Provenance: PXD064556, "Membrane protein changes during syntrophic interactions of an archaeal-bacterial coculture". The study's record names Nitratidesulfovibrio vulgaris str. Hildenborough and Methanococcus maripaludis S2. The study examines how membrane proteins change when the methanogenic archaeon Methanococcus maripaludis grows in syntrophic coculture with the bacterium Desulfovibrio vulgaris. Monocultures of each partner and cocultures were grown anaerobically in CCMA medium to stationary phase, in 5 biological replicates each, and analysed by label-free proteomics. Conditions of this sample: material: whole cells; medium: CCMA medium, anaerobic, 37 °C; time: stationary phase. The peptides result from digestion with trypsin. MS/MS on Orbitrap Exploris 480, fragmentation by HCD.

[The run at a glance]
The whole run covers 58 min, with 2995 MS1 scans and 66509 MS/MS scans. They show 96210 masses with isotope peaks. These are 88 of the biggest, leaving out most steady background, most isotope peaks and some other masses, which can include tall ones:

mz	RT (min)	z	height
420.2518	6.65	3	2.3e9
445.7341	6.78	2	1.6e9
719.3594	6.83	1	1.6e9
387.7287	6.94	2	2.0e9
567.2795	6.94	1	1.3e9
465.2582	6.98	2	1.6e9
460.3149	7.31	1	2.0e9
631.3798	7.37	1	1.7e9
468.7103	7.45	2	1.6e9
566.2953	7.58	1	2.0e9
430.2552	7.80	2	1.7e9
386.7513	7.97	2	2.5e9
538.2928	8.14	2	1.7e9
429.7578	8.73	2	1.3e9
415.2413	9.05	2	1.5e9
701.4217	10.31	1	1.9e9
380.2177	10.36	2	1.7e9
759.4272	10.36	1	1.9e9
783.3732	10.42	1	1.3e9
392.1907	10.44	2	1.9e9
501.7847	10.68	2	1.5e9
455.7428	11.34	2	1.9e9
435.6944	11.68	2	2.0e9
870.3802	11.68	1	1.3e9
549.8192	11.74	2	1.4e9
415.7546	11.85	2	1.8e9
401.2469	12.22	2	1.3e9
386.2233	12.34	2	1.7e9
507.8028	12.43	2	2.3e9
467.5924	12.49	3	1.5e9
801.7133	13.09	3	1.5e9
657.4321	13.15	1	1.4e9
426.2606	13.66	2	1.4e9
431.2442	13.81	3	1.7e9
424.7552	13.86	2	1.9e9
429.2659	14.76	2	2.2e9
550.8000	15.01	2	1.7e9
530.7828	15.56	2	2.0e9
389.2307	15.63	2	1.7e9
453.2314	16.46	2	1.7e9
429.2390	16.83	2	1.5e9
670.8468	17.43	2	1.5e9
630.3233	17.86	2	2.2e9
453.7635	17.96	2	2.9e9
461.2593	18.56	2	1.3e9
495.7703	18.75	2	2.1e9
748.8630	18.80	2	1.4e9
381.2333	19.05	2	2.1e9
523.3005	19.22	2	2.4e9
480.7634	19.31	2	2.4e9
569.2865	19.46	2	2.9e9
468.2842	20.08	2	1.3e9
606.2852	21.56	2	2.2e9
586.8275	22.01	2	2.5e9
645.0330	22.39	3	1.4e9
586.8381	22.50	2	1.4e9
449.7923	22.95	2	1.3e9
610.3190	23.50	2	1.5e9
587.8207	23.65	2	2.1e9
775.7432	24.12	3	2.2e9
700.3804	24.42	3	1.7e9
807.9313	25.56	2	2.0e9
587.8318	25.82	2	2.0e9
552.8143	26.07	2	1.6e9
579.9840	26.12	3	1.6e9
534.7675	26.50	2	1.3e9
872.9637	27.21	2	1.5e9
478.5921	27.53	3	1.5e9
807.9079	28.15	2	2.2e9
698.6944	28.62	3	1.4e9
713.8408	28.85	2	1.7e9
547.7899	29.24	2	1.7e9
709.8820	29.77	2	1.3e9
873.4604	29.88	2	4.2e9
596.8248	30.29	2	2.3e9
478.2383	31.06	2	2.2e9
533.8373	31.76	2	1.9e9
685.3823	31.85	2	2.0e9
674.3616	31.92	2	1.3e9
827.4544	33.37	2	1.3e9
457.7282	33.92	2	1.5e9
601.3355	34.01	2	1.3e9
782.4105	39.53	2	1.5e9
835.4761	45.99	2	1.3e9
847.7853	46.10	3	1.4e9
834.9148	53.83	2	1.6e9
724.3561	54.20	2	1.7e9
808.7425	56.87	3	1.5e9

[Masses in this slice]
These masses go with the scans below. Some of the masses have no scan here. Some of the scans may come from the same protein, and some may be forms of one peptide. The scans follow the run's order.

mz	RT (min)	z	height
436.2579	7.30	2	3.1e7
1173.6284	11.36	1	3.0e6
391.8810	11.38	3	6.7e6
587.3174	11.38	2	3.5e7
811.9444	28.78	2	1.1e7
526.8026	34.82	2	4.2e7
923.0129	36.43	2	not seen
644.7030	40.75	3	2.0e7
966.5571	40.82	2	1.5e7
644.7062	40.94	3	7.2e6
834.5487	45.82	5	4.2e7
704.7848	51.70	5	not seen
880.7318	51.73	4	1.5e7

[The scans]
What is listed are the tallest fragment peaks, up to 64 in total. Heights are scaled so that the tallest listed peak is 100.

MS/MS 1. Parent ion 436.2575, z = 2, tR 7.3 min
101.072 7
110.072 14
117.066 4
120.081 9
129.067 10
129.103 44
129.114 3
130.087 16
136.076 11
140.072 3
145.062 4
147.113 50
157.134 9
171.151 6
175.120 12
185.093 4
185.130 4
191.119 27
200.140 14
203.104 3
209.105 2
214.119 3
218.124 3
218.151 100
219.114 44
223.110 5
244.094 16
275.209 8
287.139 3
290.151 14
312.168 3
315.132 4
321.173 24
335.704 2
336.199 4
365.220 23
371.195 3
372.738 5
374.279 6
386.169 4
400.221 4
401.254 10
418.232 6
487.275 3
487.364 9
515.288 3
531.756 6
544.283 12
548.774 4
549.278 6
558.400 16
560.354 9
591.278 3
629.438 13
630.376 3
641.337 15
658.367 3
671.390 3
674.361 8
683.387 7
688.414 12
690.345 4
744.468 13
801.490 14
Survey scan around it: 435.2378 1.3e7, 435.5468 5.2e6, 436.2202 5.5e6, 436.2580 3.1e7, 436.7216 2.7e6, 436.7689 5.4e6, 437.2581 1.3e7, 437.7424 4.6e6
Matches: no reliable match

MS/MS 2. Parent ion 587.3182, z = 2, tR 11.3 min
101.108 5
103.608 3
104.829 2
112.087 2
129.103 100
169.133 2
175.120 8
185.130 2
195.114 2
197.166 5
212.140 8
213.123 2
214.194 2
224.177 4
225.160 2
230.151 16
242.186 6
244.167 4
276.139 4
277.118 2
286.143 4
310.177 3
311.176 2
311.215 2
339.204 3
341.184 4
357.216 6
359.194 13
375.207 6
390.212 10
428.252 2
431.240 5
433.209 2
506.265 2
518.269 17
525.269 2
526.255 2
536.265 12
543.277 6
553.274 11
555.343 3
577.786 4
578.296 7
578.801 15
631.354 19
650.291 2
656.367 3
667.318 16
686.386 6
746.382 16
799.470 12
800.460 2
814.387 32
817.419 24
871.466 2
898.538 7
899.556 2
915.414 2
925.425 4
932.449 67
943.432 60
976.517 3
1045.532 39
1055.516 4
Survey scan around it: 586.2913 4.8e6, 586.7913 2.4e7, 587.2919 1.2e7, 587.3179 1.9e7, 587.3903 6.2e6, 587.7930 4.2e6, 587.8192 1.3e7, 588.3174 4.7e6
Matches:
#1 KLDADISGAQR | 0.99
Protein: Mechanosensitive ion channel family protein (DVU_1544, Q72BU0, Nitratidesulfovibrio vulgaris)
Fragment annotation:
101.108 5 a1
103.608 3 ?
104.829 2 ?
112.087 2 imm(R-NH3)
129.103 100 ?
169.133 2 ?
175.120 8 y1
185.130 2 ?
195.114 2 ?
197.166 5 ?
212.140 8 ?
213.123 2 ?
214.194 2 a2
224.177 4 b2-H2O
225.160 2 b2-NH3
230.151 16 ?
242.186 6 b2
244.167 4 ?
276.139 4 ?
277.118 2 ?
286.143 4 ?
310.177 3 ?
311.176 2 ?
311.215 2 ?
339.204 3 b3-H2O
341.184 4 ?
357.216 6 b3
359.194 13 ?
375.207 6 ?
390.212 10 ?
428.252 2 b4
431.240 5 y4
433.209 2 ?
506.265 2 ?
518.269 17 y5
525.269 2 b5-H2O
526.255 2 b5-NH3
536.265 12 ?
543.277 6 b5
553.274 11 ?
555.343 3 ?
577.786 4 ?
578.296 7 ?
578.801 15 precursor-NH3^2+
631.354 19 y6
650.291 2 ?
656.367 3 b6
667.318 16 ?
686.386 6 ?
746.382 16 y7
799.470 12 ?
800.460 2 ?
814.387 32 ?
817.419 24 y8
871.466 2 b9
898.538 7 ?
899.556 2 ?
915.414 2 y9-NH3
925.425 4 ?
932.449 67 y9
943.432 60 ?
976.517 3 ?
1045.532 39 y10
1055.516 4 ?
Probably co-isolated: TKEFNYGTGR [z=2] - b2 230.151, b3 359.194, y4 390.212, b4 506.265, y5 553.274, y6 667.318, y7 814.387, y8 943.432

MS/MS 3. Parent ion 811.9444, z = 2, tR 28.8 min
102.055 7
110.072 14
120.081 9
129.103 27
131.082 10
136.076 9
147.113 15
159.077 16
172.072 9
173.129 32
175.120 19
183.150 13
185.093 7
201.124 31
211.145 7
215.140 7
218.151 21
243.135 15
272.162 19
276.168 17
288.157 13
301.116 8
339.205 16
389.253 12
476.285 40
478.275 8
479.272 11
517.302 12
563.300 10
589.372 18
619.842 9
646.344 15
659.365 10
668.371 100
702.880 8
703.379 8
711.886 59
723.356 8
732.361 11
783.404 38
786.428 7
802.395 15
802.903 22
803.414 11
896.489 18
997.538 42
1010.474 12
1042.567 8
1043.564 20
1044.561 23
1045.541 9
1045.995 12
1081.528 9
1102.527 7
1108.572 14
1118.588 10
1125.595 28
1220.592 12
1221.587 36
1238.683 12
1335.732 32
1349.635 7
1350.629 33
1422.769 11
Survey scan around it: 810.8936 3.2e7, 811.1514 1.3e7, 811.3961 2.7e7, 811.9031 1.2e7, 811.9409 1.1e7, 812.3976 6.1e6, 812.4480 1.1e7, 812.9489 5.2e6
Matches:
#1 SLSPLQTIHEGLEAK | 0.99
Protein: Mechanosensitive ion channel family protein (DVU_1544, Q72BU0, Nitratidesulfovibrio vulgaris)
Fragment annotation:
102.055 7 imm(E)
110.072 14 imm(H)
120.081 9 ?
129.103 27 y1-H2O
131.082 10 ?
136.076 9 ?
147.113 15 y1
159.077 16 ?
172.072 9 ?
173.129 32 a2
175.120 19 ?
183.150 13 internal PL-CO
185.093 7 internal SP
201.124 31 b2
211.145 7 internal PL
215.140 7 internal TI
218.151 21 y2
243.135 15 internal LE
272.162 19 ?
276.168 17 ?
288.157 13 b3
301.116 8 ?
339.205 16 internal PLQ
389.253 12 ?
476.285 40 ?
478.275 8 ?
479.272 11 ?
517.302 12 y5
563.300 10 y10^2+
589.372 18 ?
619.842 9 y11^2+
646.344 15 y6
659.365 10 y12-H2O^2+
668.371 100 y12^2+
702.880 8 y13-H2O^2+
703.379 8 b13^2+
711.886 59 y13^2+
723.356 8 ?
732.361 11 ?
783.404 38 y7
786.428 7 ?
802.395 15 ?
802.903 22 ?
803.414 11 ?
896.489 18 y8
997.538 42 y9
1010.474 12 ?
1042.567 8 ?
1043.564 20 ?
1044.561 23 ?
1045.541 9 ?
1045.995 12 ?
1081.528 9 ?
1102.527 7 ?
1108.572 14 y10-NH3
1118.588 10 ?
1125.595 28 y10
1220.592 12 ?
1221.587 36 ?
1238.683 12 y11
1335.732 32 y12
1349.635 7 ?
1350.629 33 ?
1422.769 11 y13

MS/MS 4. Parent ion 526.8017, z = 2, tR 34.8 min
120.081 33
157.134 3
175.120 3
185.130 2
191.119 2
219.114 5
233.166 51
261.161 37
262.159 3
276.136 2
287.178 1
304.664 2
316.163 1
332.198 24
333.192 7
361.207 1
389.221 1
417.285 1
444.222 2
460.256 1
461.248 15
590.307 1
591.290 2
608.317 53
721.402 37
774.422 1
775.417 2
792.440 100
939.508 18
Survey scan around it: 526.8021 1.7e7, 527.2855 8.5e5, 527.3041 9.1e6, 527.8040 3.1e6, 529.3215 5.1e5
Matches:
#1 LFALFQASR | 0.99
Protein: Mechanosensitive ion channel family protein (DVU_1544, Q72BU0, Nitratidesulfovibrio vulgaris)
Fragment annotation:
120.081 33 imm(F)
157.134 3 internal AL-CO
175.120 3 y1
185.130 2 internal AL
191.119 2 internal FA-CO
219.114 5 internal FA
233.166 51 a2
261.161 37 b2
262.159 3 ?
276.136 2 internal FQ
287.178 1 ?
304.664 2 y5^2+
316.163 1 y3-NH3
332.198 24 b3
333.192 7 y3
361.207 1 y6^2+
389.221 1 internal LFQ
417.285 1 ?
444.222 2 y4-NH3
460.256 1 internal ALFQ
461.248 15 y4
590.307 1 y5-H2O
591.290 2 y5-NH3
608.317 53 y5
721.402 37 y6
774.422 1 b7-NH3
775.417 2 y7-NH3
792.440 100 y7
939.508 18 y8

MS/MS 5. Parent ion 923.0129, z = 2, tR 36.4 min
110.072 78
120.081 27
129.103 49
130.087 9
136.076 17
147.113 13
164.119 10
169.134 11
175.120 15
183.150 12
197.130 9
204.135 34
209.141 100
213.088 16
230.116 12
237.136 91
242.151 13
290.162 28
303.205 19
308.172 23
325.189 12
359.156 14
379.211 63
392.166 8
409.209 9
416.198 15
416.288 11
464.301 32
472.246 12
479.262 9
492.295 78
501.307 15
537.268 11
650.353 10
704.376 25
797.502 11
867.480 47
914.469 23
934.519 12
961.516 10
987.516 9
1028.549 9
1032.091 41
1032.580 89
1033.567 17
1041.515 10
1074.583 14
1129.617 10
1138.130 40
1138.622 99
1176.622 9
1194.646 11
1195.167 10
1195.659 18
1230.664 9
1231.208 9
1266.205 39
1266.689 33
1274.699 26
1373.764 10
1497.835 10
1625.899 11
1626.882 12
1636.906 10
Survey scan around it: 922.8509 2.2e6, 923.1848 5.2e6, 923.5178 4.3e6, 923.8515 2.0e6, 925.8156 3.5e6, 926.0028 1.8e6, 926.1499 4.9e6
Matches:
#1 TQELVSLLEESEALRK | 0.90
Protein: Mechanosensitive ion channel family protein (DVU_1544, Q72BU0, Nitratidesulfovibrio vulgaris)
Fragment annotation:
110.072 78 ?
120.081 27 ?
129.103 49 y1-H2O
130.087 9 y1-NH3
136.076 17 ?
147.113 13 y1
164.119 10 ?
169.134 11 ?
175.120 15 ?
183.150 12 ?
197.130 9 ?
204.135 34 ?
209.141 100 ?
213.088 16 b2-NH3
230.116 12 b2
237.136 91 ?
242.151 13 ?
290.162 28 ?
303.205 19 ?
308.172 23 ?
325.189 12 ?
359.156 14 b3
379.211 63 ?
392.166 8 ?
409.209 9 ?
416.198 15 ?
416.288 11 ?
464.301 32 ?
472.246 12 b4
479.262 9 ?
492.295 78 ?
501.307 15 ?
537.268 11 ?
650.353 10 ?
704.376 25 ?
797.502 11 ?
867.480 47 b8-NH3
914.469 23 ?
934.519 12 ?
961.516 10 ?
987.516 9 ?
1028.549 9 ?
1032.091 41 ?
1032.580 89 ?
1033.567 17 ?
1041.515 10 ?
1074.583 14 y9
1129.617 10 ?
1138.130 40 ?
1138.622 99 ?
1176.622 9 ?
1194.646 11 ?
1195.167 10 ?
1195.659 18 ?
1230.664 9 ?
1231.208 9 ?
1266.205 39 ?
1266.689 33 ?
1274.699 26 y11
1373.764 10 y12
1497.835 10 ?
1625.899 11 ?
1626.882 12 ?
1636.906 10 ?
Probably co-isolated: HVAALPDPVGAIETQWQRPNGLLVGK [z=3] - y2 204.135, b2 237.136, y3 303.205, b3 308.172, b4 379.211, y4 416.288, b5 492.295, b7 704.376, b11 1028.549

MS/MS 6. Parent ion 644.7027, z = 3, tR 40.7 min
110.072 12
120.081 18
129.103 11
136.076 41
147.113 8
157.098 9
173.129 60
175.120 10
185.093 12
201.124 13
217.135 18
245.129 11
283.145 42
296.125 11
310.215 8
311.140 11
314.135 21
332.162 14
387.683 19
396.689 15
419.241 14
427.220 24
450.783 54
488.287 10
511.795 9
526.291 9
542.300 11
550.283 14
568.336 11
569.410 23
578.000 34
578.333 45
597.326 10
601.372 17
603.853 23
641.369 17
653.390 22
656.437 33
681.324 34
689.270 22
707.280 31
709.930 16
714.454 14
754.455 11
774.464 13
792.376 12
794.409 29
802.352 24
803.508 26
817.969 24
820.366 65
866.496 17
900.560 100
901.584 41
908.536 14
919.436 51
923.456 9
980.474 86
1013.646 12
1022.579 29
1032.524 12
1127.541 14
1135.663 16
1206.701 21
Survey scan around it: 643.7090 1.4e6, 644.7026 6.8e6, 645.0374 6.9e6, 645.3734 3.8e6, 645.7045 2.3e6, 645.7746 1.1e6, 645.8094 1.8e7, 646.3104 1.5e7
Matches:
#1 SLPSELVAINGHLLALER | 0.99
Protein: Mechanosensitive ion channel family protein (DVU_1544, Q72BU0, Nitratidesulfovibrio vulgaris)
Fragment annotation:
110.072 12 imm(H)
120.081 18 ?
129.103 11 ?
136.076 41 ?
147.113 8 ?
157.098 9 ?
173.129 60 a2
175.120 10 y1
185.093 12 ?
201.124 13 b2
217.135 18 ?
245.129 11 ?
283.145 42 ?
296.125 11 internal PSE-H2O
310.215 8 ?
311.140 11 ?
314.135 21 internal PSE
332.162 14 ?
387.683 19 ?
396.689 15 ?
419.241 14 ?
427.220 24 internal LPSE
450.783 54 ?
488.287 10 y4
511.795 9 y9^2+
526.291 9 internal PSELV
542.300 11 ?
550.283 14 ?
568.336 11 y10^2+
569.410 23 ?
578.000 34 y16^3+
578.333 45 y16^3+ isotope
597.326 10 internal PSELVA
601.372 17 y5
603.853 23 y11^2+
641.369 17 ?
653.390 22 y12^2+
656.437 33 ?
681.324 34 ?
689.270 22 ?
707.280 31 ?
709.930 16 y13^2+
714.454 14 y6
754.455 11 ?
774.464 13 ?
792.376 12 ?
794.409 29 ?
802.352 24 ?
803.508 26 ?
817.969 24 y15^2+
820.366 65 ?
866.496 17 y16^2+
900.560 100 ?
901.584 41 ?
908.536 14 y8
919.436 51 ?
923.456 9 ?
980.474 86 ?
1013.646 12 ?
1022.579 29 y9
1032.524 12 ?
1127.541 14 ?
1135.663 16 y10
1206.701 21 y11

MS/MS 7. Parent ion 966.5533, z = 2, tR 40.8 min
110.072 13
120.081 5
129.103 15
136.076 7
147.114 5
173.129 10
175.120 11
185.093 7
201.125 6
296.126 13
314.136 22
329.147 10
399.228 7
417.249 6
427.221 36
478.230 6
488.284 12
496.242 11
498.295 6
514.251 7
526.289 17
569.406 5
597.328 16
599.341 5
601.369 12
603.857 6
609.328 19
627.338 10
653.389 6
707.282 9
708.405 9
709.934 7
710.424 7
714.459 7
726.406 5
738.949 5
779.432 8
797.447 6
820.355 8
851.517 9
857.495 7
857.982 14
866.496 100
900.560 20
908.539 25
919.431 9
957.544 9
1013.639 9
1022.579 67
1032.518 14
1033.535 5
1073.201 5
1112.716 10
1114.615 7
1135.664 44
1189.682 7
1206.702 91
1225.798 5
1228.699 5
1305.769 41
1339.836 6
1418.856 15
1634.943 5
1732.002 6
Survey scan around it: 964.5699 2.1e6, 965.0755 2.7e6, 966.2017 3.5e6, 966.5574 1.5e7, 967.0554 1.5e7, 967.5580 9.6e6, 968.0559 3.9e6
The same neutral mass as scan 6, at another charge and at about the same time. The peaks in common include that scan's y8, y9, y10, y11, y11^2+, y12^2+, y13^2+ and y16^2+.
Matches:
#1 SLPSELVAINGHLLALER | 0.99
Protein: Mechanosensitive ion channel family protein (DVU_1544, Q72BU0, Nitratidesulfovibrio vulgaris)
Fragment annotation:
110.072 13 imm(H)
120.081 5 ?
129.103 15 ?
136.076 7 ?
147.114 5 ?
173.129 10 a2
175.120 11 y1
185.093 7 internal PS
201.125 6 b2
296.126 13 internal PSE-H2O
314.136 22 internal PSE
329.147 10 ?
399.228 7 ?
417.249 6 y3
427.221 36 internal LPSE
478.230 6 ?
488.284 12 y4
496.242 11 b5-H2O
498.295 6 ?
514.251 7 b5
526.289 17 internal PSELV
569.406 5 ?
597.328 16 internal PSELVA
599.341 5 a6
601.369 12 y5
603.857 6 y11^2+
609.328 19 b6-H2O
627.338 10 b6
653.389 6 y12^2+
707.282 9 ?
708.405 9 b7-H2O
709.934 7 y13^2+
710.424 7 ?
714.459 7 y6
726.406 5 b7
738.949 5 ?
779.432 8 b8-H2O
797.447 6 b8
820.355 8 ?
851.517 9 y7
857.495 7 y16-H2O^2+
857.982 14 y16-NH3^2+
866.496 100 y16^2+
900.560 20 ?
908.539 25 y8
919.431 9 ?
957.544 9 precursor-H2O^2+
1013.639 9 ?
1022.579 67 y9
1032.518 14 ?
1033.535 5 ?
1073.201 5 ?
1112.716 10 ?
1114.615 7 ?
1135.664 44 y10
1189.682 7 y11-NH3
1206.702 91 y11
1225.798 5 ?
1228.699 5 ?
1305.769 41 y12
1339.836 6 ?
1418.856 15 y13
1634.943 5 y15
1732.002 6 y16

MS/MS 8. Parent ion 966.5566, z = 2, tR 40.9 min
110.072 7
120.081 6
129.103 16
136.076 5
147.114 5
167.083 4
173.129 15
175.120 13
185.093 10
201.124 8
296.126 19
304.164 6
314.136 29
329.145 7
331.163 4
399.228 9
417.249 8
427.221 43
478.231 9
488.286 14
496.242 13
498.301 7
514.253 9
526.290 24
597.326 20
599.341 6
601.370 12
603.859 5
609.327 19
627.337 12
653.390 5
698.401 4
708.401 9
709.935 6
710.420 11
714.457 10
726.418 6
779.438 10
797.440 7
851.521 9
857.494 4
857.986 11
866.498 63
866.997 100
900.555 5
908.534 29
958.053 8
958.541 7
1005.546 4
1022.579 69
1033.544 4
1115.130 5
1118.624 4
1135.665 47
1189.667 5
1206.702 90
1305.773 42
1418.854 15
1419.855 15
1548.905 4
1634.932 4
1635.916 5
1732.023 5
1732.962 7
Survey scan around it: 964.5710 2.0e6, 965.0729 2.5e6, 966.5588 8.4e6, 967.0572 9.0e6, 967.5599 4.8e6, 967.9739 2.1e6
The same precursor as scan 7 and at about the same time. The peaks in common include that scan's y11, y11^2+, y12, y12^2+, y13, y13^2+, y15 and y16^2+.
Matches:
#1 SLPSELVAINGHLLALER | 0.99
Protein: Mechanosensitive ion channel family protein (DVU_1544, Q72BU0, Nitratidesulfovibrio vulgaris)
Fragment annotation:
110.072 7 imm(H)
120.081 6 ?
129.103 16 ?
136.076 5 ?
147.114 5 ?
167.083 4 internal PS-H2O
173.129 15 a2
175.120 13 y1
185.093 10 internal PS
201.124 8 b2
296.126 19 internal PSE-H2O
304.164 6 y2
314.136 29 internal PSE
329.145 7 ?
331.163 4 ?
399.228 9 ?
417.249 8 y3
427.221 43 internal LPSE
478.231 9 ?
488.286 14 y4
496.242 13 b5-H2O
498.301 7 ?
514.253 9 b5
526.290 24 internal PSELV
597.326 20 internal PSELVA
599.341 6 a6
601.370 12 y5
603.859 5 y11^2+
609.327 19 b6-H2O
627.337 12 b6
653.390 5 y12^2+
698.401 4 ?
708.401 9 b7-H2O
709.935 6 y13^2+
710.420 11 ?
714.457 10 y6
726.418 6 ?
779.438 10 b8-H2O
797.440 7 b8
851.521 9 y7
857.494 4 y16-H2O^2+
857.986 11 y16-NH3^2+
866.498 63 y16^2+
866.997 100 y16^2+ isotope
900.555 5 ?
908.534 29 y8
958.053 8 ?
958.541 7 ?
1005.546 4 y9-NH3
1022.579 69 y9
1033.544 4 ?
1115.130 5 ?
1118.624 4 ?
1135.665 47 y10
1189.667 5 y11-NH3
1206.702 90 y11
1305.773 42 y12
1418.854 15 y13
1419.855 15 y13 isotope
1548.905 4 ?
1634.932 4 y15
1635.916 5 ?
1732.023 5 ?
1732.962 7 ?

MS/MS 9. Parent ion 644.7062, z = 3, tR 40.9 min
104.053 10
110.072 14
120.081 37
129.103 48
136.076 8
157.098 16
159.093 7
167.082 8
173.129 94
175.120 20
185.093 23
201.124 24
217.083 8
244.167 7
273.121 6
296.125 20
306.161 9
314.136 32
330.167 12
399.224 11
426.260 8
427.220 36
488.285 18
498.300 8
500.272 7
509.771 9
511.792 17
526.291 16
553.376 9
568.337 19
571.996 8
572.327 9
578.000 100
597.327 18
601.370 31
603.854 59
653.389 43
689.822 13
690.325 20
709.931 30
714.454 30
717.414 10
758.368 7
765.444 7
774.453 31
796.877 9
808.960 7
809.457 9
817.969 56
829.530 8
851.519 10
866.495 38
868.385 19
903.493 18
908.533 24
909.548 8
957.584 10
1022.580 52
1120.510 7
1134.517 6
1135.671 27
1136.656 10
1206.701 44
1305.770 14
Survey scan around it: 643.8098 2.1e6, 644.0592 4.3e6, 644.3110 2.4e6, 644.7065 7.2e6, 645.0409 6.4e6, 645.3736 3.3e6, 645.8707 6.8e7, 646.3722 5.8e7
The same neutral mass as scan 8, at another charge and at about the same time. Shared peaks include that scan's y9, y10, y11, y11^2+, y12, y12^2+, y13^2+ and y16^2+.
Matches:
#1 SLPSELVAINGHLLALER | 0.99
Protein: Mechanosensitive ion channel family protein (DVU_1544, Q72BU0, Nitratidesulfovibrio vulgaris)
Fragment annotation:
104.053 10 ?
110.072 14 imm(H)
120.081 37 ?
129.103 48 ?
136.076 8 ?
157.098 16 internal PS-CO
159.093 7 ?
167.082 8 internal PS-H2O
173.129 94 a2
175.120 20 y1
185.093 23 internal PS
201.124 24 b2
217.083 8 internal SE
244.167 7 ?
273.121 6 ?
296.125 20 internal PSE-H2O
306.161 9 ?
314.136 32 internal PSE
330.167 12 internal SEL
399.224 11 ?
426.260 8 y7^2+
427.220 36 internal LPSE
488.285 18 y4
498.300 8 ?
500.272 7 ?
509.771 9 ?
511.792 17 y9^2+
526.291 16 internal PSELV
553.376 9 ?
568.337 19 y10^2+
571.996 8 ?
572.327 9 ?
578.000 100 y16^3+
597.327 18 internal PSELVA
601.370 31 y5
603.854 59 y11^2+
653.389 43 y12^2+
689.822 13 ?
690.325 20 ?
709.931 30 y13^2+
714.454 30 y6
717.414 10 ?
758.368 7 ?
765.444 7 y14-H2O^2+
774.453 31 y14^2+
796.877 9 ?
808.960 7 y15-H2O^2+
809.457 9 y15-NH3^2+
817.969 56 y15^2+
829.530 8 ?
851.519 10 y7
866.495 38 y16^2+
868.385 19 ?
903.493 18 ?
908.533 24 y8
909.548 8 ?
957.584 10 ?
1022.580 52 y9
1120.510 7 ?
1134.517 6 ?
1135.671 27 y10
1136.656 10 ?
1206.701 44 y11
1305.770 14 y12

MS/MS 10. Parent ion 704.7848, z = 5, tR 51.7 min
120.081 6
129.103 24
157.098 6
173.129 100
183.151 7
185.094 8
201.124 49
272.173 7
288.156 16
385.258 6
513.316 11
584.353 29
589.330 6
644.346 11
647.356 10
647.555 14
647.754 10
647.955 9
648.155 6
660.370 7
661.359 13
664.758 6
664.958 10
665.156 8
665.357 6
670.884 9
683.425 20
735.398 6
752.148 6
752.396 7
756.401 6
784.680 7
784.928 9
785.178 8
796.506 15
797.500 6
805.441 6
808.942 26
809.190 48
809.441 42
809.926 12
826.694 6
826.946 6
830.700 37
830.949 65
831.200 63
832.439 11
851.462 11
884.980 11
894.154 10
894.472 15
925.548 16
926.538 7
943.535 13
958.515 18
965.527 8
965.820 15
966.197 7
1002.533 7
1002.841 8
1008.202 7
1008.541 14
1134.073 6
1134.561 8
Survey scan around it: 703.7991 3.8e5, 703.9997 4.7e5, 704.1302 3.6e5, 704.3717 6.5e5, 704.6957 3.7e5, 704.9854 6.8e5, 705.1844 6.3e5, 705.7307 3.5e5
Matches:
#1 SLSPLQTIHEGLEAKFGELESAEKELVAQLPR | 0.99
Protein: Mechanosensitive ion channel family protein (DVU_1544, Q72BU0, Nitratidesulfovibrio vulgaris)
Fragment annotation:
120.081 6 imm(F)
129.103 24 ?
157.098 6 ?
173.129 100 a2
183.151 7 ?
185.094 8 ?
201.124 49 b2
272.173 7 y2
288.156 16 b3
385.258 6 y3
513.316 11 y4
584.353 29 y5
589.330 6 ?
644.346 11 ?
647.356 10 y29^5+
647.555 14 y29^5+ isotope
647.754 10 y29^5+ 2nd isotope
647.955 9 y29^5+ 3rd isotope
648.155 6 ?
660.370 7 ?
661.359 13 ?
664.758 6 y30^5+
664.958 10 y30^5+ isotope
665.156 8 y30^5+ 2nd isotope
665.357 6 y30^5+ 3rd isotope
670.884 9 y12^2+
683.425 20 y6
735.398 6 y13^2+
752.148 6 ?
752.396 7 ?
756.401 6 b21^3+
784.680 7 ?
784.928 9 ?
785.178 8 ?
796.506 15 y7
797.500 6 ?
805.441 6 y22^3+
808.942 26 ?
809.190 48 ?
809.441 42 ?
809.926 12 ?
826.694 6 ?
826.946 6 ?
830.700 37 ?
830.949 65 ?
831.200 63 ?
832.439 11 ?
851.462 11 ?
884.980 11 y16^2+
894.154 10 ?
894.472 15 ?
925.548 16 y8
926.538 7 ?
943.535 13 ?
958.515 18 y17^2+
965.527 8 y26^3+
965.820 15 ?
966.197 7 ?
1002.533 7 ?
1002.841 8 ?
1008.202 7 y27^3+
1008.541 14 y27^3+ isotope
1134.073 6 b21^2+
1134.561 8 ?

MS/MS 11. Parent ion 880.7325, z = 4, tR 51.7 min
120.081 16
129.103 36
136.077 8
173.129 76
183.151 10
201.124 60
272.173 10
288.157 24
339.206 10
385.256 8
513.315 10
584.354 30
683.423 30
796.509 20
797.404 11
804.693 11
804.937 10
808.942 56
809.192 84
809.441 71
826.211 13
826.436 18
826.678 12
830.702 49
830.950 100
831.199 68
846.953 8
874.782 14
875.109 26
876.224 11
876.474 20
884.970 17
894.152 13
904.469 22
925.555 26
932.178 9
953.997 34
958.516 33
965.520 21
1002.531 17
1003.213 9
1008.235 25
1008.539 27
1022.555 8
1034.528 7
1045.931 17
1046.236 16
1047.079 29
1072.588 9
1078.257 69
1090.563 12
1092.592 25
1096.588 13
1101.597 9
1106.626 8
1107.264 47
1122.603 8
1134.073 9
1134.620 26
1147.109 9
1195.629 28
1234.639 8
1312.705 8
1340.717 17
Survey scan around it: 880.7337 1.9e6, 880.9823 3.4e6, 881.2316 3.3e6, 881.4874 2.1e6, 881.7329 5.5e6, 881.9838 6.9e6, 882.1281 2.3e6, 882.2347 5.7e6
The same neutral mass as scan 10, in a different charge state and at about the same time. Recurring here: scan 10's y4, y5, y6, y7, y8, y16^2+, y17^2+ and y26^3+.
Matches:
#1 SLSPLQTIHEGLEAKFGELESAEKELVAQLPR | 0.99
Protein: Mechanosensitive ion channel family protein (DVU_1544, Q72BU0, Nitratidesulfovibrio vulgaris)
Fragment annotation:
120.081 16 imm(F)
129.103 36 ?
136.077 8 ?
173.129 76 a2
183.151 10 ?
201.124 60 b2
272.173 10 y2
288.157 24 b3
339.206 10 internal PLQ
385.256 8 y3
513.315 10 y4
584.354 30 y5
683.423 30 y6
796.509 20 y7
797.404 11 ?
804.693 11 ?
804.937 10 ?
808.942 56 y29^4+
809.192 84 y29^4+ isotope
809.441 71 y29^4+ 2nd isotope
826.211 13 ?
826.436 18 ?
826.678 12 ?
830.702 49 y30^4+
830.950 100 y30^4+ isotope
831.199 68 y30^4+ 2nd isotope
846.953 8 ?
874.782 14 ?
875.109 26 ?
876.224 11 precursor-H2O^4+
876.474 20 b16^2+
884.970 17 y16^2+
894.152 13 y24^3+
904.469 22 ?
925.555 26 y8
932.178 9 ?
953.997 34 ?
958.516 33 y17^2+
965.520 21 y26^3+
1002.531 17 ?
1003.213 9 ?
1008.235 25 ?
1008.539 27 ?
1022.555 8 y18^2+
1034.528 7 ?
1045.931 17 ?
1046.236 16 ?
1047.079 29 ?
1072.588 9 ?
1078.257 69 y29^3+
1090.563 12 b20^2+
1092.592 25 ?
1096.588 13 ?
1101.597 9 ?
1106.626 8 ?
1107.264 47 y30^3+
1122.603 8 y20^2+
1134.073 9 b21^2+
1134.620 26 ?
1147.109 9 ?
1195.629 28 ?
1234.639 8 ?
1312.705 8 ?
1340.717 17 y24^2+

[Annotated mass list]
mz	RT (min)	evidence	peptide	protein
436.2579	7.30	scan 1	unassigned	-
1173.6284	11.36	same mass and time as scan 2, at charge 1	KLDADISGAQR	Mechanosensitive ion channel family protein (Q72BU0)
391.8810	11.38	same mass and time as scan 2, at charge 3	KLDADISGAQR	Mechanosensitive ion channel family protein (Q72BU0)
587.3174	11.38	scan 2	KLDADISGAQR	Mechanosensitive ion channel family protein (Q72BU0)
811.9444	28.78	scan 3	SLSPLQTIHEGLEAK	Mechanosensitive ion channel family protein (Q72BU0)
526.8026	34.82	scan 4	LFALFQASR	Mechanosensitive ion channel family protein (Q72BU0)
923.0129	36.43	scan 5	TQELVSLLEESEALRK	Mechanosensitive ion channel family protein (Q72BU0)
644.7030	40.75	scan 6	SLPSELVAINGHLLALER	Mechanosensitive ion channel family protein (Q72BU0)
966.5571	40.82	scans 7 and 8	SLPSELVAINGHLLALER	Mechanosensitive ion channel family protein (Q72BU0)
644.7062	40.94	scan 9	SLPSELVAINGHLLALER	Mechanosensitive ion channel family protein (Q72BU0)
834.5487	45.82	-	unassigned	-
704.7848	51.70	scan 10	SLSPLQTIHEGLEAKFGELESAEKELVAQLPR	Mechanosensitive ion channel family protein (Q72BU0)
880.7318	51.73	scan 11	SLSPLQTIHEGLEAKFGELESAEKELVAQLPR	Mechanosensitive ion channel family protein (Q72BU0)

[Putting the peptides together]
- Scans 2, 3, 4, 5, 6, 7, 8, 9, 10 and 11: 6 peptides of Mechanosensitive ion channel family protein (DVU_1544, Q72BU0, Nitratidesulfovibrio vulgaris). These scans cover residues 63-78, 86-96, 101-127 and 132-163 of its 813 residues.